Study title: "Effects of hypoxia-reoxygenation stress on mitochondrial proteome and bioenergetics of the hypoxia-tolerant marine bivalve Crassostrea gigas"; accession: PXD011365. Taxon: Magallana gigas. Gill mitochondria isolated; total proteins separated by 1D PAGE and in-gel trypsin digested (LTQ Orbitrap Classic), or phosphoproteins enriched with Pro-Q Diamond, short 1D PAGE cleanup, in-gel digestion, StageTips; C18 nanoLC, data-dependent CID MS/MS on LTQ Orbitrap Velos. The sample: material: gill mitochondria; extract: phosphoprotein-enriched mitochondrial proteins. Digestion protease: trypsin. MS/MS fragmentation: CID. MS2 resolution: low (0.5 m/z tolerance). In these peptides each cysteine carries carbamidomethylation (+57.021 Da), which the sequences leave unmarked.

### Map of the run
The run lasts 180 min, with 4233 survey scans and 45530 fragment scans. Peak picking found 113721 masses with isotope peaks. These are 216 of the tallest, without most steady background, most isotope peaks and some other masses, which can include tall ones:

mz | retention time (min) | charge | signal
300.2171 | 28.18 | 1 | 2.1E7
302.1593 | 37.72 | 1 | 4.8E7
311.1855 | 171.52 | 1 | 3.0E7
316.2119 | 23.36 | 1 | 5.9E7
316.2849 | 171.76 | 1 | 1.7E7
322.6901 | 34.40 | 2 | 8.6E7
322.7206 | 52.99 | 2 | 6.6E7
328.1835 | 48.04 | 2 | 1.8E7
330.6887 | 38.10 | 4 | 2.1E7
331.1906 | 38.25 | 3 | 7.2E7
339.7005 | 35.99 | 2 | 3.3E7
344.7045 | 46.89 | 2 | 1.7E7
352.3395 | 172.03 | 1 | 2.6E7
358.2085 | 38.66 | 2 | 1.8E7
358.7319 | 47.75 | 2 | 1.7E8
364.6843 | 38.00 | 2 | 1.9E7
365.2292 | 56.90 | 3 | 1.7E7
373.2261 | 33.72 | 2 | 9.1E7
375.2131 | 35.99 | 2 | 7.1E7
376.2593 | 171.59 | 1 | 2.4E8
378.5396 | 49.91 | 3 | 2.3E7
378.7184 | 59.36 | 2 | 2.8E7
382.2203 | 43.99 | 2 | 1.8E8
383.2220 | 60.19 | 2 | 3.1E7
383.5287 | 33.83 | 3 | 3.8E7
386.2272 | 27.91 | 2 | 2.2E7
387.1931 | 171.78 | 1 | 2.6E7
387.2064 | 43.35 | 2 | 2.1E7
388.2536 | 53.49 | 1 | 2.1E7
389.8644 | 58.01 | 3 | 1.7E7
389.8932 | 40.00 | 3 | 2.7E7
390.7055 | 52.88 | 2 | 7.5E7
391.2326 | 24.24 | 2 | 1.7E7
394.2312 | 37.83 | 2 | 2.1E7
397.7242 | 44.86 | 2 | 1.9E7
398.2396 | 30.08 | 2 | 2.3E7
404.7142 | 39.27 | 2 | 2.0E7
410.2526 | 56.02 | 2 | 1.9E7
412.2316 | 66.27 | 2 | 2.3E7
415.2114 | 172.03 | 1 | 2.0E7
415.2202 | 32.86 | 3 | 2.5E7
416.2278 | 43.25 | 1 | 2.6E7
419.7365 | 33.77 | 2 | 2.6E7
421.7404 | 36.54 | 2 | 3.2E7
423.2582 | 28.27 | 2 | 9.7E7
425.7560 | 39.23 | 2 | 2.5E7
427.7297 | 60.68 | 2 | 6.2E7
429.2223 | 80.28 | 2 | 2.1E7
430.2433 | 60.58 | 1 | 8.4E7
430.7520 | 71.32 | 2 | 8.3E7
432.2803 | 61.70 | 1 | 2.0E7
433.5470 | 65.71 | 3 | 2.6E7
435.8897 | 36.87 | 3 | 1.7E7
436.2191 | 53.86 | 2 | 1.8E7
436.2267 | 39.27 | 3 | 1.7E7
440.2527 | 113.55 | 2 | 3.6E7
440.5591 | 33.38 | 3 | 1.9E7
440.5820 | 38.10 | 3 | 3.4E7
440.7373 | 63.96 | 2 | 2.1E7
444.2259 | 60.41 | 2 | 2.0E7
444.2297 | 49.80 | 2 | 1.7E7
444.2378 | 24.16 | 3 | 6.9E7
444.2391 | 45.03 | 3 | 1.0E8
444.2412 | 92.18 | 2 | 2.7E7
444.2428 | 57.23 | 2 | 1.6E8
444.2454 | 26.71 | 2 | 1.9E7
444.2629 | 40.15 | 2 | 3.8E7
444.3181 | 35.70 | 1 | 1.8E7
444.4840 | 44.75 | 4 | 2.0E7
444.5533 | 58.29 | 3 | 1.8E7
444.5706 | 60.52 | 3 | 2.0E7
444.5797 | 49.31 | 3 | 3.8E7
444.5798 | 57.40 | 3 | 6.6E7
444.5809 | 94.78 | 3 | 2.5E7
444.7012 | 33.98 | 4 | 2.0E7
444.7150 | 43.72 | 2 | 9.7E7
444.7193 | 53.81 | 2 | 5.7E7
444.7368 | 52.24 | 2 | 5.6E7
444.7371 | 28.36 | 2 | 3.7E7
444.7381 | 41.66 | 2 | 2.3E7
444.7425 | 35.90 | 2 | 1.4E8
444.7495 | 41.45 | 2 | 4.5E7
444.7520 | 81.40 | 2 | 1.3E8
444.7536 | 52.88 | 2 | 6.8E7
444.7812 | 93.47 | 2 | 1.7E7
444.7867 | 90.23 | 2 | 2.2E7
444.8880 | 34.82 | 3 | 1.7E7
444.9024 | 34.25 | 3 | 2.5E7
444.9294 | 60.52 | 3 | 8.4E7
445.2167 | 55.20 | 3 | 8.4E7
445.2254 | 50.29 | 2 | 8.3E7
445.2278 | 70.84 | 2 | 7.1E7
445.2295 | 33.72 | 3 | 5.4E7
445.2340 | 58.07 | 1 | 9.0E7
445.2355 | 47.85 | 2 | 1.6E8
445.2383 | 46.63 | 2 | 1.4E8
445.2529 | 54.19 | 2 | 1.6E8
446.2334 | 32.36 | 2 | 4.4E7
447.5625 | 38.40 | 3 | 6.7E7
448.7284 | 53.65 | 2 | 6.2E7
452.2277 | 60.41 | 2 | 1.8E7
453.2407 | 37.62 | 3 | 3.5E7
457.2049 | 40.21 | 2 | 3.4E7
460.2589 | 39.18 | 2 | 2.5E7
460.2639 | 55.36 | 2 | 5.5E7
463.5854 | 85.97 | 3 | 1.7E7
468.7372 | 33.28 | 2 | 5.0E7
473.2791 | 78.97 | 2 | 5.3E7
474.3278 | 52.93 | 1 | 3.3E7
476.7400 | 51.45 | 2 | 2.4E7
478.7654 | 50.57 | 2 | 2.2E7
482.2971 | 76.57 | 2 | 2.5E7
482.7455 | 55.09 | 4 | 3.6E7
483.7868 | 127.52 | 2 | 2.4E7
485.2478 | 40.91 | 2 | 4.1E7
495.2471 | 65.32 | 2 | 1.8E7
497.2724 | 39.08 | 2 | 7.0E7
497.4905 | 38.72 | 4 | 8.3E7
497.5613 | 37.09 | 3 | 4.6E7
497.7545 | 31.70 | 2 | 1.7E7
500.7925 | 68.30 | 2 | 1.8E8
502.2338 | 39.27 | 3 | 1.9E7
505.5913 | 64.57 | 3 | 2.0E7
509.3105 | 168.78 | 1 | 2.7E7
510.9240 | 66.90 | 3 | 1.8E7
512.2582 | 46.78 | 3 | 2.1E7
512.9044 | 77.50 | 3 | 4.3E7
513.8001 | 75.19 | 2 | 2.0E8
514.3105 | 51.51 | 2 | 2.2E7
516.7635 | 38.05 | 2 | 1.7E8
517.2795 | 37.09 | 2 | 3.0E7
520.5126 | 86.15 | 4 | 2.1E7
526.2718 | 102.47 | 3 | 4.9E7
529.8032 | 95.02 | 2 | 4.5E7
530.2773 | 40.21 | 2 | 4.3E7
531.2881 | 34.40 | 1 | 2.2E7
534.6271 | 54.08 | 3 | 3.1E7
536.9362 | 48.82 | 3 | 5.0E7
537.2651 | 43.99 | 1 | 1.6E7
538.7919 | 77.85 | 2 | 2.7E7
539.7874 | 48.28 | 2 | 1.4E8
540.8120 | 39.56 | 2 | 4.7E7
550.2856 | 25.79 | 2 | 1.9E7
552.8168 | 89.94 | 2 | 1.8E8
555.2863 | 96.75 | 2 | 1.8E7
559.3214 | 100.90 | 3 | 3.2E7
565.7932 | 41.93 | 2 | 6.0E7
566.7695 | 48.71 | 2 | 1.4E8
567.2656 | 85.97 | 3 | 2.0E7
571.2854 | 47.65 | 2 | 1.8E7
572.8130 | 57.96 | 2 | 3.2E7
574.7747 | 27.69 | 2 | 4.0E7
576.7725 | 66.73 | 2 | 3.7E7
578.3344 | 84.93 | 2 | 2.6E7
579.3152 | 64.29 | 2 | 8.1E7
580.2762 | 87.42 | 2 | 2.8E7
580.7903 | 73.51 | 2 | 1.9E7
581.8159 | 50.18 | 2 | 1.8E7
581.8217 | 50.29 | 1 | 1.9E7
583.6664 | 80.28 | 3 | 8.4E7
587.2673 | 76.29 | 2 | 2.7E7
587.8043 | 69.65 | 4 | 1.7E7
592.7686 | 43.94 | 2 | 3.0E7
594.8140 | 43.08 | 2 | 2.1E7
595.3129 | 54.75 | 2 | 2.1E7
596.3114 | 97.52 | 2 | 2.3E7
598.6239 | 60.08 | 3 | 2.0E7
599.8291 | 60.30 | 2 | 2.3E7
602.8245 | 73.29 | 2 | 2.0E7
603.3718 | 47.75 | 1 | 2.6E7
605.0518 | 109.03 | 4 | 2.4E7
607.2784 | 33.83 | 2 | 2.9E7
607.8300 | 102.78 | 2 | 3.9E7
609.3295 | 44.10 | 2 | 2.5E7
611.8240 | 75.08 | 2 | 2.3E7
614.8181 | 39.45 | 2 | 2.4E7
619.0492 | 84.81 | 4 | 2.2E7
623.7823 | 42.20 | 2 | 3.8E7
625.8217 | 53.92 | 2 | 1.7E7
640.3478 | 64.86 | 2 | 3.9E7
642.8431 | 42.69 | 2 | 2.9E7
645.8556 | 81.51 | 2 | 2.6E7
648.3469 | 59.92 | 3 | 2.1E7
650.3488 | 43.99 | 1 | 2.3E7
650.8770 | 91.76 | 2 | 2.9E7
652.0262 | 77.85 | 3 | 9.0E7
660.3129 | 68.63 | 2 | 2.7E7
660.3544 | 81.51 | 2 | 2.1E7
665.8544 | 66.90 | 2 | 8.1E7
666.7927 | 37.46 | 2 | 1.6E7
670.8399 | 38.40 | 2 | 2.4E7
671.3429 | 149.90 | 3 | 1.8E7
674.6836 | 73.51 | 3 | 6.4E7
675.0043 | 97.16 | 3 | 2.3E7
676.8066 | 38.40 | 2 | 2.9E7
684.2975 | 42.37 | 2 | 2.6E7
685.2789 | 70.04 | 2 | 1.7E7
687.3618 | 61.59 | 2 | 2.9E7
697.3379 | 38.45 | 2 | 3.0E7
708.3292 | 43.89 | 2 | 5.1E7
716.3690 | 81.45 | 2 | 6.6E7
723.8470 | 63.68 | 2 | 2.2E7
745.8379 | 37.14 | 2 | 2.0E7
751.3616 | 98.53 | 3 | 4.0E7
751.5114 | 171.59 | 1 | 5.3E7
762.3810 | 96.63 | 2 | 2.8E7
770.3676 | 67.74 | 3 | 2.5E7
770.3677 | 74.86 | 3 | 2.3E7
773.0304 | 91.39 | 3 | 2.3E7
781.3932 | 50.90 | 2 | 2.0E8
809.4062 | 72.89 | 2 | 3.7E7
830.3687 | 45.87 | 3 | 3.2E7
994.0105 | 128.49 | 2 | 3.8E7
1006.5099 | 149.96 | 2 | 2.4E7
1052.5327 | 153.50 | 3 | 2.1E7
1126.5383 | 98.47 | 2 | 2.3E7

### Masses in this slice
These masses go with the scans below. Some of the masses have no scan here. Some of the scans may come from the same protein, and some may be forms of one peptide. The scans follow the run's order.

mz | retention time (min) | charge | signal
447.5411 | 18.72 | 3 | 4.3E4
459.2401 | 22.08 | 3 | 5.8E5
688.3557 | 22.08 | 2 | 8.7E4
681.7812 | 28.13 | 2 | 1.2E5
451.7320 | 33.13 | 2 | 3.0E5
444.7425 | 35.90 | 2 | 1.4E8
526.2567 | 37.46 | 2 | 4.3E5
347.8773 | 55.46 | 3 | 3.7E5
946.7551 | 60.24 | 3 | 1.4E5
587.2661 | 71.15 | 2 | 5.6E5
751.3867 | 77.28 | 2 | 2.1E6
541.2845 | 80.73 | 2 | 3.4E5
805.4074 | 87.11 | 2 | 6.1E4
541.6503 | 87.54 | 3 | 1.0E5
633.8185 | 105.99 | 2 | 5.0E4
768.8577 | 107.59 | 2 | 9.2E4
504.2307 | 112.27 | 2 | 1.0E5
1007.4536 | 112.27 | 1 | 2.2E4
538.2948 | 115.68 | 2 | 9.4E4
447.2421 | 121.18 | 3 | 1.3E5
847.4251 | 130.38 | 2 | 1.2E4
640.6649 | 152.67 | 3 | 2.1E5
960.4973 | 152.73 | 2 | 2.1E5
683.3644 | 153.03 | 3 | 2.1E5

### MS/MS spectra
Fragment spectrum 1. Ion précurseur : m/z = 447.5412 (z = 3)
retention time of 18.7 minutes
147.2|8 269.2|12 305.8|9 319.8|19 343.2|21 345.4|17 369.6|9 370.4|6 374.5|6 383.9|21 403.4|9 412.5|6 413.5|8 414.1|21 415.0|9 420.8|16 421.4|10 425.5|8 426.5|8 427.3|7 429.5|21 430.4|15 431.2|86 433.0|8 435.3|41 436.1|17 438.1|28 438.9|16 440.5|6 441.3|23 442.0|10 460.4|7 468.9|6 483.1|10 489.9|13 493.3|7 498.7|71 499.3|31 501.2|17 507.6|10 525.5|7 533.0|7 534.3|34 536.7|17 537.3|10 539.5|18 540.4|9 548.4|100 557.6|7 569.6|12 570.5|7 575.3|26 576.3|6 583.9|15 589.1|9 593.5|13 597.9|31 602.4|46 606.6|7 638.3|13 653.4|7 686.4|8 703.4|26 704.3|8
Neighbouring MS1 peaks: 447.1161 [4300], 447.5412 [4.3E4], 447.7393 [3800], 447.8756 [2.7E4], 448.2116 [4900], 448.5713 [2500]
Interpretation: HMTMHQDDVVK (very high, 99%)
From: protein-tyrosine-phosphatase (CGI_10008678, K1P6X3, Magallana gigas)
Fragment assignments: 147.2 (y1) | 345.4 (y3) | 460.4 (y4) | 575.3 (y5) | 703.4 (y6) | 420.8 (y7²⁺) | 602.4 (y10²⁺) | 269.2 (b2) | 501.2 (b4) | 638.3 (b5) | 319.8 (b5²⁺) | 383.9 (b6²⁺) | 441.3 (b7²⁺) | 498.7 (b8²⁺) | 548.4 (b9²⁺) | 597.9 (b10²⁺) | 576.3 (y5 iso1) | 704.3 (y6 iso1)

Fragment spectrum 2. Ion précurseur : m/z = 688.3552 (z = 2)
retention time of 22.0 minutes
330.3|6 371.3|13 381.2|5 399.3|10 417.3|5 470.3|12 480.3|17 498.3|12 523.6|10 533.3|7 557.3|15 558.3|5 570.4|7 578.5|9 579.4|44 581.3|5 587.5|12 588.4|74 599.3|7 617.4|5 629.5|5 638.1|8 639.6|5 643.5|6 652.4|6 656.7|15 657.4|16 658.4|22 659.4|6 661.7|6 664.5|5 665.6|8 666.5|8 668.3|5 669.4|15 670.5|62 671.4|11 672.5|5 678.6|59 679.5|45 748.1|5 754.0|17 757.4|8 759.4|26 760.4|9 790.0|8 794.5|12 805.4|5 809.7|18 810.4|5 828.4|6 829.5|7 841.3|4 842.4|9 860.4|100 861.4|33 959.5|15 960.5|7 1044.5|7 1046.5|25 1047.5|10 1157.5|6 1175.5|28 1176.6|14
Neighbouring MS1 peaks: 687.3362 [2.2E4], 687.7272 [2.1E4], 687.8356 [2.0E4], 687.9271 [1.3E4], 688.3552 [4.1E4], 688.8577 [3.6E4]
Interpretation: TVESVTTTSVSHK (very high, 99%)
From: EXPERA domain-containing protein (CGI_10028290, K1QYY6, Magallana gigas)
Fragment assignments: 371.3 (y3) | 470.3 (y4) | 557.3 (y5) | 658.4 (y6) | 759.4 (y7) | 860.4 (y8) | 959.5 (y9) | 480.3 (y9²⁺) | 1046.5 (y10) | 1175.5 (y11) | 588.4 (y11²⁺) | 638.1 (y12²⁺) | 330.3 (b3) | 417.3 (b4) | 617.4 (b6) | 842.4 (y8-H2O) | 1157.5 (y11-H2O) | 579.4 (y11-H2O²⁺) | 399.3 (b4-H2O) | 498.3 (b5-H2O) | 599.3 (b6-H2O) | 558.3 (y5 iso1) | 659.4 (y6 iso1) | 760.4 (y7 iso1) | 861.4 (y8 iso1) | 960.5 (y9 iso1) | 1047.5 (y10 iso1) | 1176.6 (y11 iso1)

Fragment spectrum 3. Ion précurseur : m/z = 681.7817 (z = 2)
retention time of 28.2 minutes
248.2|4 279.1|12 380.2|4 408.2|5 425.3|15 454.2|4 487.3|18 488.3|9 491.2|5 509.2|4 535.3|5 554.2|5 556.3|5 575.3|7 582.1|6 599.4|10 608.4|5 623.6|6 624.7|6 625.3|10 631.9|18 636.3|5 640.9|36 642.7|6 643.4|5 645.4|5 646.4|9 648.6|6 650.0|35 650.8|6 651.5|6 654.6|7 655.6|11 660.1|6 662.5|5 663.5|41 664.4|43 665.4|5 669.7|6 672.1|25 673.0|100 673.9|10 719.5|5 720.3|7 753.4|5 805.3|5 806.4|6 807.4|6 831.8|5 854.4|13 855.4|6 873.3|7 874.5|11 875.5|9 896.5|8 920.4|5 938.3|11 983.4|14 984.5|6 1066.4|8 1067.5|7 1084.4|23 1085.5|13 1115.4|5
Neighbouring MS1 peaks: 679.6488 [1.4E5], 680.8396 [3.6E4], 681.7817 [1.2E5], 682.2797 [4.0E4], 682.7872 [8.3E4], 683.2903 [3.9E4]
Interpretation: M[Oxidation]MDYDSDIQTK (low, 60%) / MM[Oxidation]DYDSDIQTK (very low, 35%)
From: Paramyosin (CGI_10001653, K1QTC1, Magallana gigas)
Fragment assignments under the best match: 248.2 (y2) | 806.4 (y7) | 1084.4 (y9) | 608.4 (y10²⁺) | 279.1 (b2) | 672.1 (b5) | 874.5 (b7) | 1115.4 (b9) | 1066.4 (y9-H2O) | 599.4 (y10-H2O²⁺) | 673.0 (p-H2O²⁺) | 1085.5 (y9 iso1)

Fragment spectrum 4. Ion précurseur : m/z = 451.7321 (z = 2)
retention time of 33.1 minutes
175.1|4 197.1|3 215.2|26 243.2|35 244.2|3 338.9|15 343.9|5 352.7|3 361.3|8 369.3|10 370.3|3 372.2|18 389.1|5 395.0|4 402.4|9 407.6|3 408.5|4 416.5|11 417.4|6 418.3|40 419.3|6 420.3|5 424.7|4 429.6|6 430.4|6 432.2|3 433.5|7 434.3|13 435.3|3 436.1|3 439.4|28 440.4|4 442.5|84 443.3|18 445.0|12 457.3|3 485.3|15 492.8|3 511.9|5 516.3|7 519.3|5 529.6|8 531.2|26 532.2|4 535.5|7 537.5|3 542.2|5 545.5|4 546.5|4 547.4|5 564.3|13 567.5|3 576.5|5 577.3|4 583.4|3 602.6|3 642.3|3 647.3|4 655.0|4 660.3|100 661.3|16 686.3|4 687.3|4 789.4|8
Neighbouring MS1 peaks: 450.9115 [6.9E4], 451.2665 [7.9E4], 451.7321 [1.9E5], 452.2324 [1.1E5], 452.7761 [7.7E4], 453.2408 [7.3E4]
Interpretation: LEELGGER (very high, 98%)
From: NADPH--cytochrome P450 reductase (CGI_10004396, K1QHU4, Magallana gigas)
Fragment assignments: 175.1 (y1) | 361.3 (y3) | 418.3 (y4) | 531.2 (y5) | 660.3 (y6) | 789.4 (y7) | 243.2 (b2) | 372.2 (b3) | 485.3 (b4) | 642.3 (y6-H2O) | 215.2 (a2) | 442.5 (p-H2O²⁺) | 419.3 (y4 iso1) | 532.2 (y5 iso1) | 661.3 (y6 iso1)

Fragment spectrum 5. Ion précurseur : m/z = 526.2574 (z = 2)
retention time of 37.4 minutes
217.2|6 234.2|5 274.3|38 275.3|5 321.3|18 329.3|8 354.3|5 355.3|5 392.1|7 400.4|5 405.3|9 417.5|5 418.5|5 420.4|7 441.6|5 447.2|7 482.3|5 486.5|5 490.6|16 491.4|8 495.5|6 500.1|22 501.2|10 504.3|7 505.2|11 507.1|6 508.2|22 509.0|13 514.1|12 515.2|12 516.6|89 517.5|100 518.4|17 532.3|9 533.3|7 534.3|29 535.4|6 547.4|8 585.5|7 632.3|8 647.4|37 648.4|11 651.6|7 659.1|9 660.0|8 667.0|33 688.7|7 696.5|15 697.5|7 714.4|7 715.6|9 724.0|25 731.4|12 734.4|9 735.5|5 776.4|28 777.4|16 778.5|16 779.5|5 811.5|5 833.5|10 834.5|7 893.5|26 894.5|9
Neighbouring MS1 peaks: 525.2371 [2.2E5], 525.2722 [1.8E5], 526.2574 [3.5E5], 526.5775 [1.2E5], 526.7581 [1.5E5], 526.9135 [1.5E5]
Interpretation: ASDMINVSSK (very high, 99%)
From: Cell cycle control protein 50A (A0A8W8MQC0, Magallana gigas)
Fragment assignments: 234.2 (y2) | 321.3 (y3) | 420.4 (y4) | 534.3 (y5) | 647.4 (y6) | 778.5 (y7) | 893.5 (y8) | 274.3 (b3) | 405.3 (b4) | 632.3 (b6) | 731.4 (b7) | 217.2 (y2-NH3) | 714.4 (b7-NH3) | 517.5 (p-H2O²⁺) | 535.4 (y5 iso1) | 648.4 (y6 iso1) | 779.5 (y7 iso1) | 894.5 (y8 iso1)

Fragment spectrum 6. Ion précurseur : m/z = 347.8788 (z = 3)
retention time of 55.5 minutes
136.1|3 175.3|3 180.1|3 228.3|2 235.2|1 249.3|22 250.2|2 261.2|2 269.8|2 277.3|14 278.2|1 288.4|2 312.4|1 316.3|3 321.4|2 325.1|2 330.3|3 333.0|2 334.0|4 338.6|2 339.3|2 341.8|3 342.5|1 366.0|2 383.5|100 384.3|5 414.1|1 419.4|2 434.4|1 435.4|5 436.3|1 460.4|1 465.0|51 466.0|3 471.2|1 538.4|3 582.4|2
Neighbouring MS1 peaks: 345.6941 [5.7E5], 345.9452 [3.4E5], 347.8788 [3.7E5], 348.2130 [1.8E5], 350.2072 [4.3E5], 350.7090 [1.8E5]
Interpretation: LYVQHLLR (very high, 99%)
From: NADPH--cytochrome P450 reductase (CGI_10004396, K1QHU4, Magallana gigas)
Fragment assignments: 175.3 (y1) | 538.4 (y4) | 269.8 (y4²⁺) | 334.0 (y5²⁺) | 383.5 (y6²⁺) | 465.0 (y7²⁺) | 277.3 (b2) | 249.3 (a2) | 136.1 (imm. Y)

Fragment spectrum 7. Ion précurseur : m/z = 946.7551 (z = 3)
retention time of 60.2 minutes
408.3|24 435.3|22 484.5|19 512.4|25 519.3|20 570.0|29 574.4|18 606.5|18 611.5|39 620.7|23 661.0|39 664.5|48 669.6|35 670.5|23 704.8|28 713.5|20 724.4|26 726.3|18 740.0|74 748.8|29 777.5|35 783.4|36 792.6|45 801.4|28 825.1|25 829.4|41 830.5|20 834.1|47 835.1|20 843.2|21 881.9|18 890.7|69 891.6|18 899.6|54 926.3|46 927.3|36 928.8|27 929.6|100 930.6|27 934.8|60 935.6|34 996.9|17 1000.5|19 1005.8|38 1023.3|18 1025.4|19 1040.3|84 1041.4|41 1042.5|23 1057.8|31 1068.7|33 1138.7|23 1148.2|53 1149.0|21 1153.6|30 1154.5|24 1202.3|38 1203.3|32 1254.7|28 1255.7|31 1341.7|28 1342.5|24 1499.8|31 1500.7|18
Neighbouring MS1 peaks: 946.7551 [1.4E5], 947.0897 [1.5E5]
Interpretation: SRDDNQIHGDTVSASTLNSDCEPYR with an M+1 precursor (moderate, 65%) / SRDDNQIHGDTVSASTLN[Deamidated]SDCEPYR (very low, 35%)
From: Cell cycle control protein 50A (A0A8W8MQC0, Magallana gigas)
Fragment assignments under the best match: 435.3 (y3) | 724.4 (y5) | 926.3 (y7) | 1040.3 (y8) | 1153.6 (y9) | 1254.7 (y10) | 1341.7 (y11) | 1499.8 (y13) | 829.4 (b7) | 512.4 (b9²⁺) | 669.6 (b12²⁺) | 713.5 (b13²⁺) | 748.8 (b14²⁺) | 792.6 (b15²⁺) | 843.2 (b16²⁺) | 899.6 (b17²⁺) | 1057.8 (b20²⁺) | 1202.3 (b22²⁺) | 801.4 (a7) | 570.0 (b10²⁺ or b5-H2O) | 834.1 (b23³⁺ or b16-H2O²⁺) | 1023.3 (b9 or y8-NH3) | 830.5 (b7 iso1) | 1041.4 (y8 iso1) | 1154.5 (y9 iso1) | 1342.5 (y11 iso1) | 1500.7 (y13 iso1)

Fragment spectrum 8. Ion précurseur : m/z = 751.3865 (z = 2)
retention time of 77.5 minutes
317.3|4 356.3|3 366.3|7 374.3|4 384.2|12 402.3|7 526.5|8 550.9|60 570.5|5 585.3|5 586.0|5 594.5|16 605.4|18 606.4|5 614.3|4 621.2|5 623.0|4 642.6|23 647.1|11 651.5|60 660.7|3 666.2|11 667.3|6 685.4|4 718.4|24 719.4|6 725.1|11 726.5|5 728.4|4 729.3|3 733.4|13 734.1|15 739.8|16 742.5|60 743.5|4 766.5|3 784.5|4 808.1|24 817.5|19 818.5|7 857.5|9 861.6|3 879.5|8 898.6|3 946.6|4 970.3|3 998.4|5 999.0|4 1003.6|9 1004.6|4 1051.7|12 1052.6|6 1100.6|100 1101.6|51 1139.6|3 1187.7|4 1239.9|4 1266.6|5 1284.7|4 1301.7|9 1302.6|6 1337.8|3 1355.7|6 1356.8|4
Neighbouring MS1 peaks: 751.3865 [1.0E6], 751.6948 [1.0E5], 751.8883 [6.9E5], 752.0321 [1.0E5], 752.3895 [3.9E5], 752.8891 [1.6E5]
Interpretation: SIGGSPGEVICQVAK (very high, 99%)
From: UspA domain-containing protein (A0A8W8MWU0, Magallana gigas)
Fragment assignments: 317.3 (y3) | 605.4 (y5) | 718.4 (y6) | 817.5 (y7) | 946.6 (y8) | 1003.6 (y9) | 1100.6 (y10) | 550.9 (y10²⁺) | 1187.7 (y11) | 594.5 (y11²⁺) | 623.0 (y12²⁺) | 1301.7 (y13) | 651.5 (y13²⁺) | 402.3 (b5) | 685.4 (b8) | 784.5 (b9) | 1355.7 (b14) | 642.6 (y13-H2O²⁺) | 384.2 (b5-H2O) | 766.5 (b9-H2O) | 879.5 (b10-H2O) | 1266.6 (b13-H2O) | 1337.8 (b14-H2O) | 374.3 (a5) | 742.5 (p-H2O²⁺) | 606.4 (y5 iso1) | 719.4 (y6 iso1) | 818.5 (y7 iso1) | 1004.6 (y9 iso1) | 1101.6 (y10 iso1) | 1302.6 (y13 iso1) | 1356.8 (b14 iso1)

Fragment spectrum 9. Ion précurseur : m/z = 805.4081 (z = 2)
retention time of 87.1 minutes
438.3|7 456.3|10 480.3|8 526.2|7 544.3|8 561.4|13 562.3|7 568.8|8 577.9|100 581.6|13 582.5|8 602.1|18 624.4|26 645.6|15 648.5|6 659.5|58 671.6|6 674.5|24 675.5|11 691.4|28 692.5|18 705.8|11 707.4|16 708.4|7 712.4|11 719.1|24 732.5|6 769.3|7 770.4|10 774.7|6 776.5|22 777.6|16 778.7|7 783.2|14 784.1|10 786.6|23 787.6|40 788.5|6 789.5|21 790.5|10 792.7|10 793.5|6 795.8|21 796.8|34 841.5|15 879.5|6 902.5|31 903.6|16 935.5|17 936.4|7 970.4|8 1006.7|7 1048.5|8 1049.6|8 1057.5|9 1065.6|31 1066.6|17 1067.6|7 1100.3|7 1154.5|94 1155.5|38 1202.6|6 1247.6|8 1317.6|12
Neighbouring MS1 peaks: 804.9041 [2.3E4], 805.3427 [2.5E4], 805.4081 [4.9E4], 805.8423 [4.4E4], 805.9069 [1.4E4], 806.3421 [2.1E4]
Interpretation: TAFSHYLDITSTPR with an M+1 precursor (very high, 99%)
From: NADPH--cytochrome P450 reductase (CGI_10004396, K1QHU4, Magallana gigas)
Fragment assignments: 561.4 (y5) | 674.5 (y6) | 789.5 (y7) | 902.5 (y8) | 1065.6 (y9) | 1202.6 (y10) | 602.1 (y10²⁺) | 645.6 (y11²⁺) | 719.1 (y12²⁺) | 707.4 (b6) | 935.5 (b8) | 1048.5 (b9) | 526.2 (b5-H2O) | 795.8 (p-H2O²⁺) | 796.8 (p-NH3²⁺) | 675.5 (y6 iso1) | 708.4 (b6 iso1) | 790.5 (y7 iso1) | 903.6 (y8 iso1) | 936.4 (b8 iso1) | 1066.6 (y9 iso1)

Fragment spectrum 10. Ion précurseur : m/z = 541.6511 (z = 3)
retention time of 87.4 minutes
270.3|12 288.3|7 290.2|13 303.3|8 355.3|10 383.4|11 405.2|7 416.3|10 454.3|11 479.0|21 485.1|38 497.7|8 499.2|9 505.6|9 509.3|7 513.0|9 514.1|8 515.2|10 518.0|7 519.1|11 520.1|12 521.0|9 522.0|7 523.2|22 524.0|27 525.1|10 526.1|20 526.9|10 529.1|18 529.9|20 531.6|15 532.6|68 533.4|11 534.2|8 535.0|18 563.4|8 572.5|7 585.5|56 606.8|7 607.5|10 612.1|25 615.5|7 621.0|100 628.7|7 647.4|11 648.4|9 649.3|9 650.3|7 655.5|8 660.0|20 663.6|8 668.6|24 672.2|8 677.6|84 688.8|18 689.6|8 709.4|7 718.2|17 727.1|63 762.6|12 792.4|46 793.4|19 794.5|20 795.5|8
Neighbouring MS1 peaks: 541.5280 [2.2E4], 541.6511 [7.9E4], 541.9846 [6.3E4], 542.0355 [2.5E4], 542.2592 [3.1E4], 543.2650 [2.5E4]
Interpretation: VAVLATVQTPFHAIR (very high, 99%)
From: B box-type domain-containing protein (A0A8W8K3J1, Magallana gigas)
Fragment assignments: 288.3 (y2) | 535.0 (y9²⁺) | 585.5 (y10²⁺) | 621.0 (y11²⁺) | 677.6 (y12²⁺) | 727.1 (y13²⁺) | 762.6 (y14²⁺) | 454.3 (b5) | 270.3 (b3 or y2-H2O) | 485.1 (y13³⁺ or y8²⁺) | 668.6 (b13²⁺ or y12-H2O²⁺)

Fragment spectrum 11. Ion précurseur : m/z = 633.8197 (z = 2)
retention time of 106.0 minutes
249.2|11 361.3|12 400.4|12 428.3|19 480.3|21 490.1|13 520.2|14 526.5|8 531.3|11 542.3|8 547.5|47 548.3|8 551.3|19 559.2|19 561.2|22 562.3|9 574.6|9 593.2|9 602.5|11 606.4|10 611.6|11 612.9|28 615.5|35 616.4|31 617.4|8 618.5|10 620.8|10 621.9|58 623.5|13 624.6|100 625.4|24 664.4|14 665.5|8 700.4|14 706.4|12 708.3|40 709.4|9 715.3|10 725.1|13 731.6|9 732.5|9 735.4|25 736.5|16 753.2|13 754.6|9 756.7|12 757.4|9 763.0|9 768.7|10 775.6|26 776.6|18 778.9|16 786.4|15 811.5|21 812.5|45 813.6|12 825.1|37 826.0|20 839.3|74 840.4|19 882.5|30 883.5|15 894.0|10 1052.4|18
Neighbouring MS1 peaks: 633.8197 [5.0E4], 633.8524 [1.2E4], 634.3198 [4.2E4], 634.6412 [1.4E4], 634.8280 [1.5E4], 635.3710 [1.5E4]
Interpretation: LTNVMFAEWR (very high, 99%)
From: Large ribosomal subunit protein uL16m (A0A8W8KHY6, Magallana gigas)
Fragment assignments: 361.3 (y2) | 490.1 (y3) | 561.2 (y4) | 708.3 (y5) | 839.3 (y6) | 1052.4 (y8) | 428.3 (b4) | 559.2 (b5) | 706.4 (b6) | 624.6 (p-H2O²⁺) | 562.3 (y4 iso1) | 709.4 (y5 iso1) | 840.4 (y6 iso1)

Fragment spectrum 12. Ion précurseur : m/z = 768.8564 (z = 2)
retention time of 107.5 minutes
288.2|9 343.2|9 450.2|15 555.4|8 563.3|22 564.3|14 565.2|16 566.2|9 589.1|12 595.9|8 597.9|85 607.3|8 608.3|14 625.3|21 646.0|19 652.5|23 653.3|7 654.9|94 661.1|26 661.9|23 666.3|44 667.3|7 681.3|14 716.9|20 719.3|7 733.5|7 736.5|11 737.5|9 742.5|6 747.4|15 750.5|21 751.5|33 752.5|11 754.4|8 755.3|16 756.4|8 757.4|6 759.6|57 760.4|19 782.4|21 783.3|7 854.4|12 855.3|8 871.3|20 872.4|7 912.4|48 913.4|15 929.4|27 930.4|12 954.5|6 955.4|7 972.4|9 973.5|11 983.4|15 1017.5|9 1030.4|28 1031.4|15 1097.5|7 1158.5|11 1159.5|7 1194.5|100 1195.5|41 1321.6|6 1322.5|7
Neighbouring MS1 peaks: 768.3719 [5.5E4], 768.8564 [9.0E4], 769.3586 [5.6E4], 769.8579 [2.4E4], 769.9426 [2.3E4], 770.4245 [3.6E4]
Interpretation: DLNPNAFVTDSMGR (very high, 99%)
From: B box-type domain-containing protein (A0A8W8K3J1, Magallana gigas)
Fragment assignments: 450.2 (y4) | 565.2 (y5) | 666.3 (y6) | 912.4 (y8) | 983.4 (y9) | 1097.5 (y10) | 1194.5 (y11) | 597.9 (y11²⁺) | 654.9 (y12²⁺) | 343.2 (b3) | 625.3 (b6) | 871.3 (b8) | 972.4 (b9) | 646.0 (y12-H2O²⁺) | 607.3 (b6-H2O) | 608.3 (b6-NH3) | 754.4 (b7-H2O) | 755.3 (b7-NH3) | 854.4 (b8-NH3) | 954.5 (b9-H2O) | 955.4 (b9-NH3) | 759.6 (p-H2O²⁺) | 667.3 (y6 iso1) | 756.4 (b7-NH3 iso1) | 855.3 (b8-NH3 iso1) | 872.4 (b8 iso1) | 913.4 (y8 iso1) | 1195.5 (y11 iso1)

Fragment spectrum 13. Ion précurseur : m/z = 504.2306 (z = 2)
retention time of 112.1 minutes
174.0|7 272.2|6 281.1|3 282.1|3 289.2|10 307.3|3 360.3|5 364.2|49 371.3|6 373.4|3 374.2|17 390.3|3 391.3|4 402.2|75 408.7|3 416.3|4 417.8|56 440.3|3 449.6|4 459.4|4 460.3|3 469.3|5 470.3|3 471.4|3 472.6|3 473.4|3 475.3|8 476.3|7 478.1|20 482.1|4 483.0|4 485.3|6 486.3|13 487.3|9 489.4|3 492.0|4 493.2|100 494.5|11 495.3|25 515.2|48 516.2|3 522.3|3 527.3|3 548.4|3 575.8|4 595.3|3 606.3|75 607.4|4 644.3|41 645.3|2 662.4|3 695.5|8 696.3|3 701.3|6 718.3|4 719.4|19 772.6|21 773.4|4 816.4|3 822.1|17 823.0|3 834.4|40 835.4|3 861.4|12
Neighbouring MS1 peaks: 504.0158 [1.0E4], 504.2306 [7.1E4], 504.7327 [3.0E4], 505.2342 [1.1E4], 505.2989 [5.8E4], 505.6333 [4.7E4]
Interpretation: [Acetyl]-MDLIEGCK (very high, 99%)
From: DUF1772 domain-containing protein (A0A8W8HSE0, Magallana gigas)
Fragment assignments: 364.2 (y3) | 493.2 (y4) | 606.3 (y5) | 719.4 (y6) | 834.4 (y7) | 417.8 (y7²⁺) | 174.0 (b1) | 402.2 (b3) | 515.2 (b4) | 644.3 (b5) | 701.3 (b6) | 861.4 (b7) | 475.3 (y4-H2O) | 816.4 (y7-H2O) | 374.2 (a3) | 289.2 (b2 or y2-H2O) | 495.3 (p-H2O²⁺) | 516.2 (b4 iso1) | 607.4 (y5 iso1) | 645.3 (b5 iso1) | 835.4 (y7 iso1)

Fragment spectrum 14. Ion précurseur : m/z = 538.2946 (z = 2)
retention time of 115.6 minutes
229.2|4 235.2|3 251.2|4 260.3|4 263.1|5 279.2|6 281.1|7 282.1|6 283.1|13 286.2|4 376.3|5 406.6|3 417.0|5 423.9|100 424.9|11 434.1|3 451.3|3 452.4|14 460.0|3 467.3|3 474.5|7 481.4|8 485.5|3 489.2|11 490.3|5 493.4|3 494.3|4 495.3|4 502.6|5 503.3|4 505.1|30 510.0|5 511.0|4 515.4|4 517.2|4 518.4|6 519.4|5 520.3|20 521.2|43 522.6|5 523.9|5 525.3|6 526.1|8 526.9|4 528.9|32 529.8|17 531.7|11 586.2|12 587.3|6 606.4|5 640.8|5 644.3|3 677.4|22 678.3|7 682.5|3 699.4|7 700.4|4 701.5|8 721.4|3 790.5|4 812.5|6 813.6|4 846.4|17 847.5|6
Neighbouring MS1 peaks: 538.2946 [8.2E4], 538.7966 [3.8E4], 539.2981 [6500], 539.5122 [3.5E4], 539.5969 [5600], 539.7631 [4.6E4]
Interpretation: no confident match

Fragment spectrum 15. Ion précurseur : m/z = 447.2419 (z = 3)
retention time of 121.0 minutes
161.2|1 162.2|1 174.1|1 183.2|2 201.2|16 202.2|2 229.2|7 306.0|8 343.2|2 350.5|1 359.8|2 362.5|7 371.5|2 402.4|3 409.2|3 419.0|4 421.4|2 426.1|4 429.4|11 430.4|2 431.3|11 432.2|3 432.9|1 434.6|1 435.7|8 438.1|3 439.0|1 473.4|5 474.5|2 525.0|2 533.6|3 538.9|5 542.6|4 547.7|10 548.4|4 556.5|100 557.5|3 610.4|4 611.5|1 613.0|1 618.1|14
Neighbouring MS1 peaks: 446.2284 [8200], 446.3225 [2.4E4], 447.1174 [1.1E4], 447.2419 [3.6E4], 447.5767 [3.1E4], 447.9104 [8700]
Interpretation: no peptide assigned

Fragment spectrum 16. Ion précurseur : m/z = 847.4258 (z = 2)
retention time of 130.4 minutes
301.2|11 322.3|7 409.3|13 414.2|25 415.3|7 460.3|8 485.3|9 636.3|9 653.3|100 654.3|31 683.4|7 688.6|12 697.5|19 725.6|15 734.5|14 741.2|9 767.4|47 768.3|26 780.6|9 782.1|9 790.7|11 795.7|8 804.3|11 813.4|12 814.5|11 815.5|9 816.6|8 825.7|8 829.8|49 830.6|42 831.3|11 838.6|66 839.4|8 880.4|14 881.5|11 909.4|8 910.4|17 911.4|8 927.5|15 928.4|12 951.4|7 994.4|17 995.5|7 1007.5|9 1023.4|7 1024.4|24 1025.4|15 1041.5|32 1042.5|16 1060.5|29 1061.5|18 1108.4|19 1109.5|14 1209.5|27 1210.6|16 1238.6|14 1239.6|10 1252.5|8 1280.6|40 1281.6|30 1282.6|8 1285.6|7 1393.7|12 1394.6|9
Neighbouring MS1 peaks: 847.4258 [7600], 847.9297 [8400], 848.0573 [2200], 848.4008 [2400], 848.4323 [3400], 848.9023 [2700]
Interpretation: NWIATNNLNPFSFR (very high, 99%)
From: Large ribosomal subunit protein uL16m (A0A8W8KHY6, Magallana gigas)
Fragment assignments: 322.3 (y2) | 409.3 (y3) | 653.3 (y5) | 767.4 (y6) | 880.4 (y7) | 994.4 (y8) | 1108.4 (y9) | 1209.5 (y10) | 1280.6 (y11) | 1393.7 (y12) | 697.5 (y12²⁺) | 790.7 (y13²⁺) | 301.2 (b2) | 414.2 (b3) | 485.3 (b4) | 927.5 (b8) | 1041.5 (b9) | 1285.6 (b11) | 636.3 (y5-NH3) | 683.4 (b6-NH3) | 909.4 (b8-H2O) | 910.4 (b8-NH3) | 1023.4 (b9-H2O) | 1024.4 (b9-NH3) | 838.6 (p-H2O²⁺) | 415.3 (b3 iso1) | 654.3 (y5 iso1) | 768.3 (y6 iso1) | 911.4 (b8-NH3 iso1) | 995.5 (y8 iso1) | 1025.4 (b9-NH3 iso1) | 1042.5 (b9 iso1) | 1109.5 (y9 iso1) | 1210.6 (y10 iso1) | 1281.6 (y11 iso1) | 1394.6 (y12 iso1)

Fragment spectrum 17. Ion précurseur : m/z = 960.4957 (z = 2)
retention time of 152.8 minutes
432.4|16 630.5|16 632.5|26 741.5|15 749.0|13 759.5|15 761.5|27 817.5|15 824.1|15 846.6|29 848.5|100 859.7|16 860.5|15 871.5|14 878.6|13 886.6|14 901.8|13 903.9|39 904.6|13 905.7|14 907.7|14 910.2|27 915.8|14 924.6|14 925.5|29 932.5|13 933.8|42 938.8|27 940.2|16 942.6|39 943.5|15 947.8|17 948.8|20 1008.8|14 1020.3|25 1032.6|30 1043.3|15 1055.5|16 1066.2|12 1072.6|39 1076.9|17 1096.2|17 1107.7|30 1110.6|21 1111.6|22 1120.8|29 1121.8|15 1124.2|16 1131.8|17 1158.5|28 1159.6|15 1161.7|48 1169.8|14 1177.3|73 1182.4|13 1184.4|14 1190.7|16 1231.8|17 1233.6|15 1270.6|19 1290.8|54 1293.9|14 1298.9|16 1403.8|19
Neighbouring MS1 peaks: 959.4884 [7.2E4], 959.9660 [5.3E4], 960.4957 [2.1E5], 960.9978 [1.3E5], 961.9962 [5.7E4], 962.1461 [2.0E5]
Interpretation: SDVTNLEEALSESITIAK (very high, 99%)
From: Small ribosomal subunit protein bS16m (A0A8W8HKU5, Magallana gigas)
Fragment assignments: 432.4 (y4) | 632.5 (y6) | 761.5 (y7) | 848.5 (y8) | 1032.6 (y10) | 1161.7 (y11) | 1290.8 (y12) | 1403.8 (y13) | 859.7 (y16²⁺) | 630.5 (b6) | 1072.6 (b10) | 871.5 (b8-NH3) | 1055.5 (b10-NH3) | 1270.6 (b12-H2O) | 759.5 (b7 or y14²⁺)

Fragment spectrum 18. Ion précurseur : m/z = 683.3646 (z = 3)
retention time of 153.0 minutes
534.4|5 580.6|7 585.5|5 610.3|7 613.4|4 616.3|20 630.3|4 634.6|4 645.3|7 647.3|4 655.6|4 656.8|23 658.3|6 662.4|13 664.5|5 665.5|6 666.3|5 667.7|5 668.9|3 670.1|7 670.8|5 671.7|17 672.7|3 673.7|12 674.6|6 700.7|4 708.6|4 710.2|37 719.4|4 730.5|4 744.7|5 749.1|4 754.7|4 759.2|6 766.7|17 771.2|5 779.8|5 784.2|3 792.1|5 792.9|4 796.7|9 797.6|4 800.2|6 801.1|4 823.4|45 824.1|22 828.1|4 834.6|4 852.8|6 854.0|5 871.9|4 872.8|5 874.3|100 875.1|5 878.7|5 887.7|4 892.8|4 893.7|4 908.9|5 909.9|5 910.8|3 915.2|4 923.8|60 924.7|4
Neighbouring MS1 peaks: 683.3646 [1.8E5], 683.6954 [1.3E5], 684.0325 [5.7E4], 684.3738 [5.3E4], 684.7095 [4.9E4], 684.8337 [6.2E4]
Interpretation: SDVTNLEEALSESITIAKK (high, 90%)
From: Small ribosomal subunit protein bS16m (A0A8W8HKU5, Magallana gigas)
Fragment assignments: 673.7 (y6) | 710.2 (y13²⁺) | 766.7 (y14²⁺) | 823.4 (y15²⁺) | 874.3 (y16²⁺) | 923.8 (y17²⁺) | 616.3 (y17³⁺) | 630.3 (b6) | 674.6 (y6 iso1)

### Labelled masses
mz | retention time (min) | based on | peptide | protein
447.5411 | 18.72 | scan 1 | HMTMHQDDVVK | protein-tyrosine-phosphatase (K1P6X3)
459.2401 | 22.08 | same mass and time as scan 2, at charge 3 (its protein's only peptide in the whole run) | TVESVTTTSVSHK | EXPERA domain-containing protein (K1QYY6) (rests on one peptide)
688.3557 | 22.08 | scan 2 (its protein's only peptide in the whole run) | TVESVTTTSVSHK | EXPERA domain-containing protein (K1QYY6) (rests on one peptide)
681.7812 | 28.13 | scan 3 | M[Oxidation]MDYDSDIQTK (site uncertain) | Paramyosin (K1QTC1)
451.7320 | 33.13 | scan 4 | LEELGGER | NADPH--cytochrome P450 reductase (K1QHU4)
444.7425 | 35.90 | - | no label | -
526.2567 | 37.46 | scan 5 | ASDMINVSSK | Cell cycle control protein 50A (A0A8W8MQC0)
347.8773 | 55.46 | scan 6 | LYVQHLLR | NADPH--cytochrome P450 reductase (K1QHU4)
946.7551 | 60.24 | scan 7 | SRDDNQIHGDTVSASTLNSDCEPYR with an M+1 precursor (uncertain) | Cell cycle control protein 50A (A0A8W8MQC0)
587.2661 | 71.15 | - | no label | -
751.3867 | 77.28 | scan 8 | SIGGSPGEVICQVAK | UspA domain-containing protein (A0A8W8MWU0)
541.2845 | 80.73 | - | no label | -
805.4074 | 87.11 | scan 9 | TAFSHYLDITSTPR with an M+1 precursor | NADPH--cytochrome P450 reductase (K1QHU4)
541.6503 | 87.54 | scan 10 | VAVLATVQTPFHAIR | B box-type domain-containing protein (A0A8W8K3J1)
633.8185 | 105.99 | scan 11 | LTNVMFAEWR | Large ribosomal subunit protein uL16m (A0A8W8KHY6)
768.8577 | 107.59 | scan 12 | DLNPNAFVTDSMGR | B box-type domain-containing protein (A0A8W8K3J1)
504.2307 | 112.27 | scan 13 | [Acetyl]-MDLIEGCK | DUF1772 domain-containing protein (A0A8W8HSE0)
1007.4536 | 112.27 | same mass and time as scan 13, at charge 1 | [Acetyl]-MDLIEGCK | DUF1772 domain-containing protein (A0A8W8HSE0)
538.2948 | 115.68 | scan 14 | no label | -
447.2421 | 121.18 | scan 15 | no label | -
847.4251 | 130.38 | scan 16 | NWIATNNLNPFSFR | Large ribosomal subunit protein uL16m (A0A8W8KHY6)
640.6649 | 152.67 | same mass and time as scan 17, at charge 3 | SDVTNLEEALSESITIAK | Small ribosomal subunit protein bS16m (A0A8W8HKU5)
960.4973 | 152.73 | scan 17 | SDVTNLEEALSESITIAK | Small ribosomal subunit protein bS16m (A0A8W8HKU5)
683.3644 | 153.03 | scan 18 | SDVTNLEEALSESITIAKK | Small ribosomal subunit protein bS16m (A0A8W8HKU5)

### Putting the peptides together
- Scans 4, 6 and 9: 3 peptides of NADPH--cytochrome P450 reductase (CGI_10004396, K1QHU4, Magallana gigas). These scans cover residues 189-196, 366-379 and 598-605 of its 914 residues.
- Scans 5 and 7: 2 peptides of Cell cycle control protein 50A (A0A8W8MQC0, Magallana gigas). These scans cover residues 137-161 and 349-358 of its 361 residues.
- Scans 10 and 12: 2 peptides of B box-type domain-containing protein (A0A8W8K3J1, Magallana gigas). These scans cover residues 289-303 and 480-493 of its 556 residues.
- Scans 11 and 16: 2 peptides of Large ribosomal subunit protein uL16m (A0A8W8KHY6, Magallana gigas). These scans cover residues 127-136 and 216-229 of its 254 residues.
- Scans 17 and 18: 2 peptides of Small ribosomal subunit protein bS16m (A0A8W8HKU5, Magallana gigas). These scans cover residues 174-192 of its 198 residues.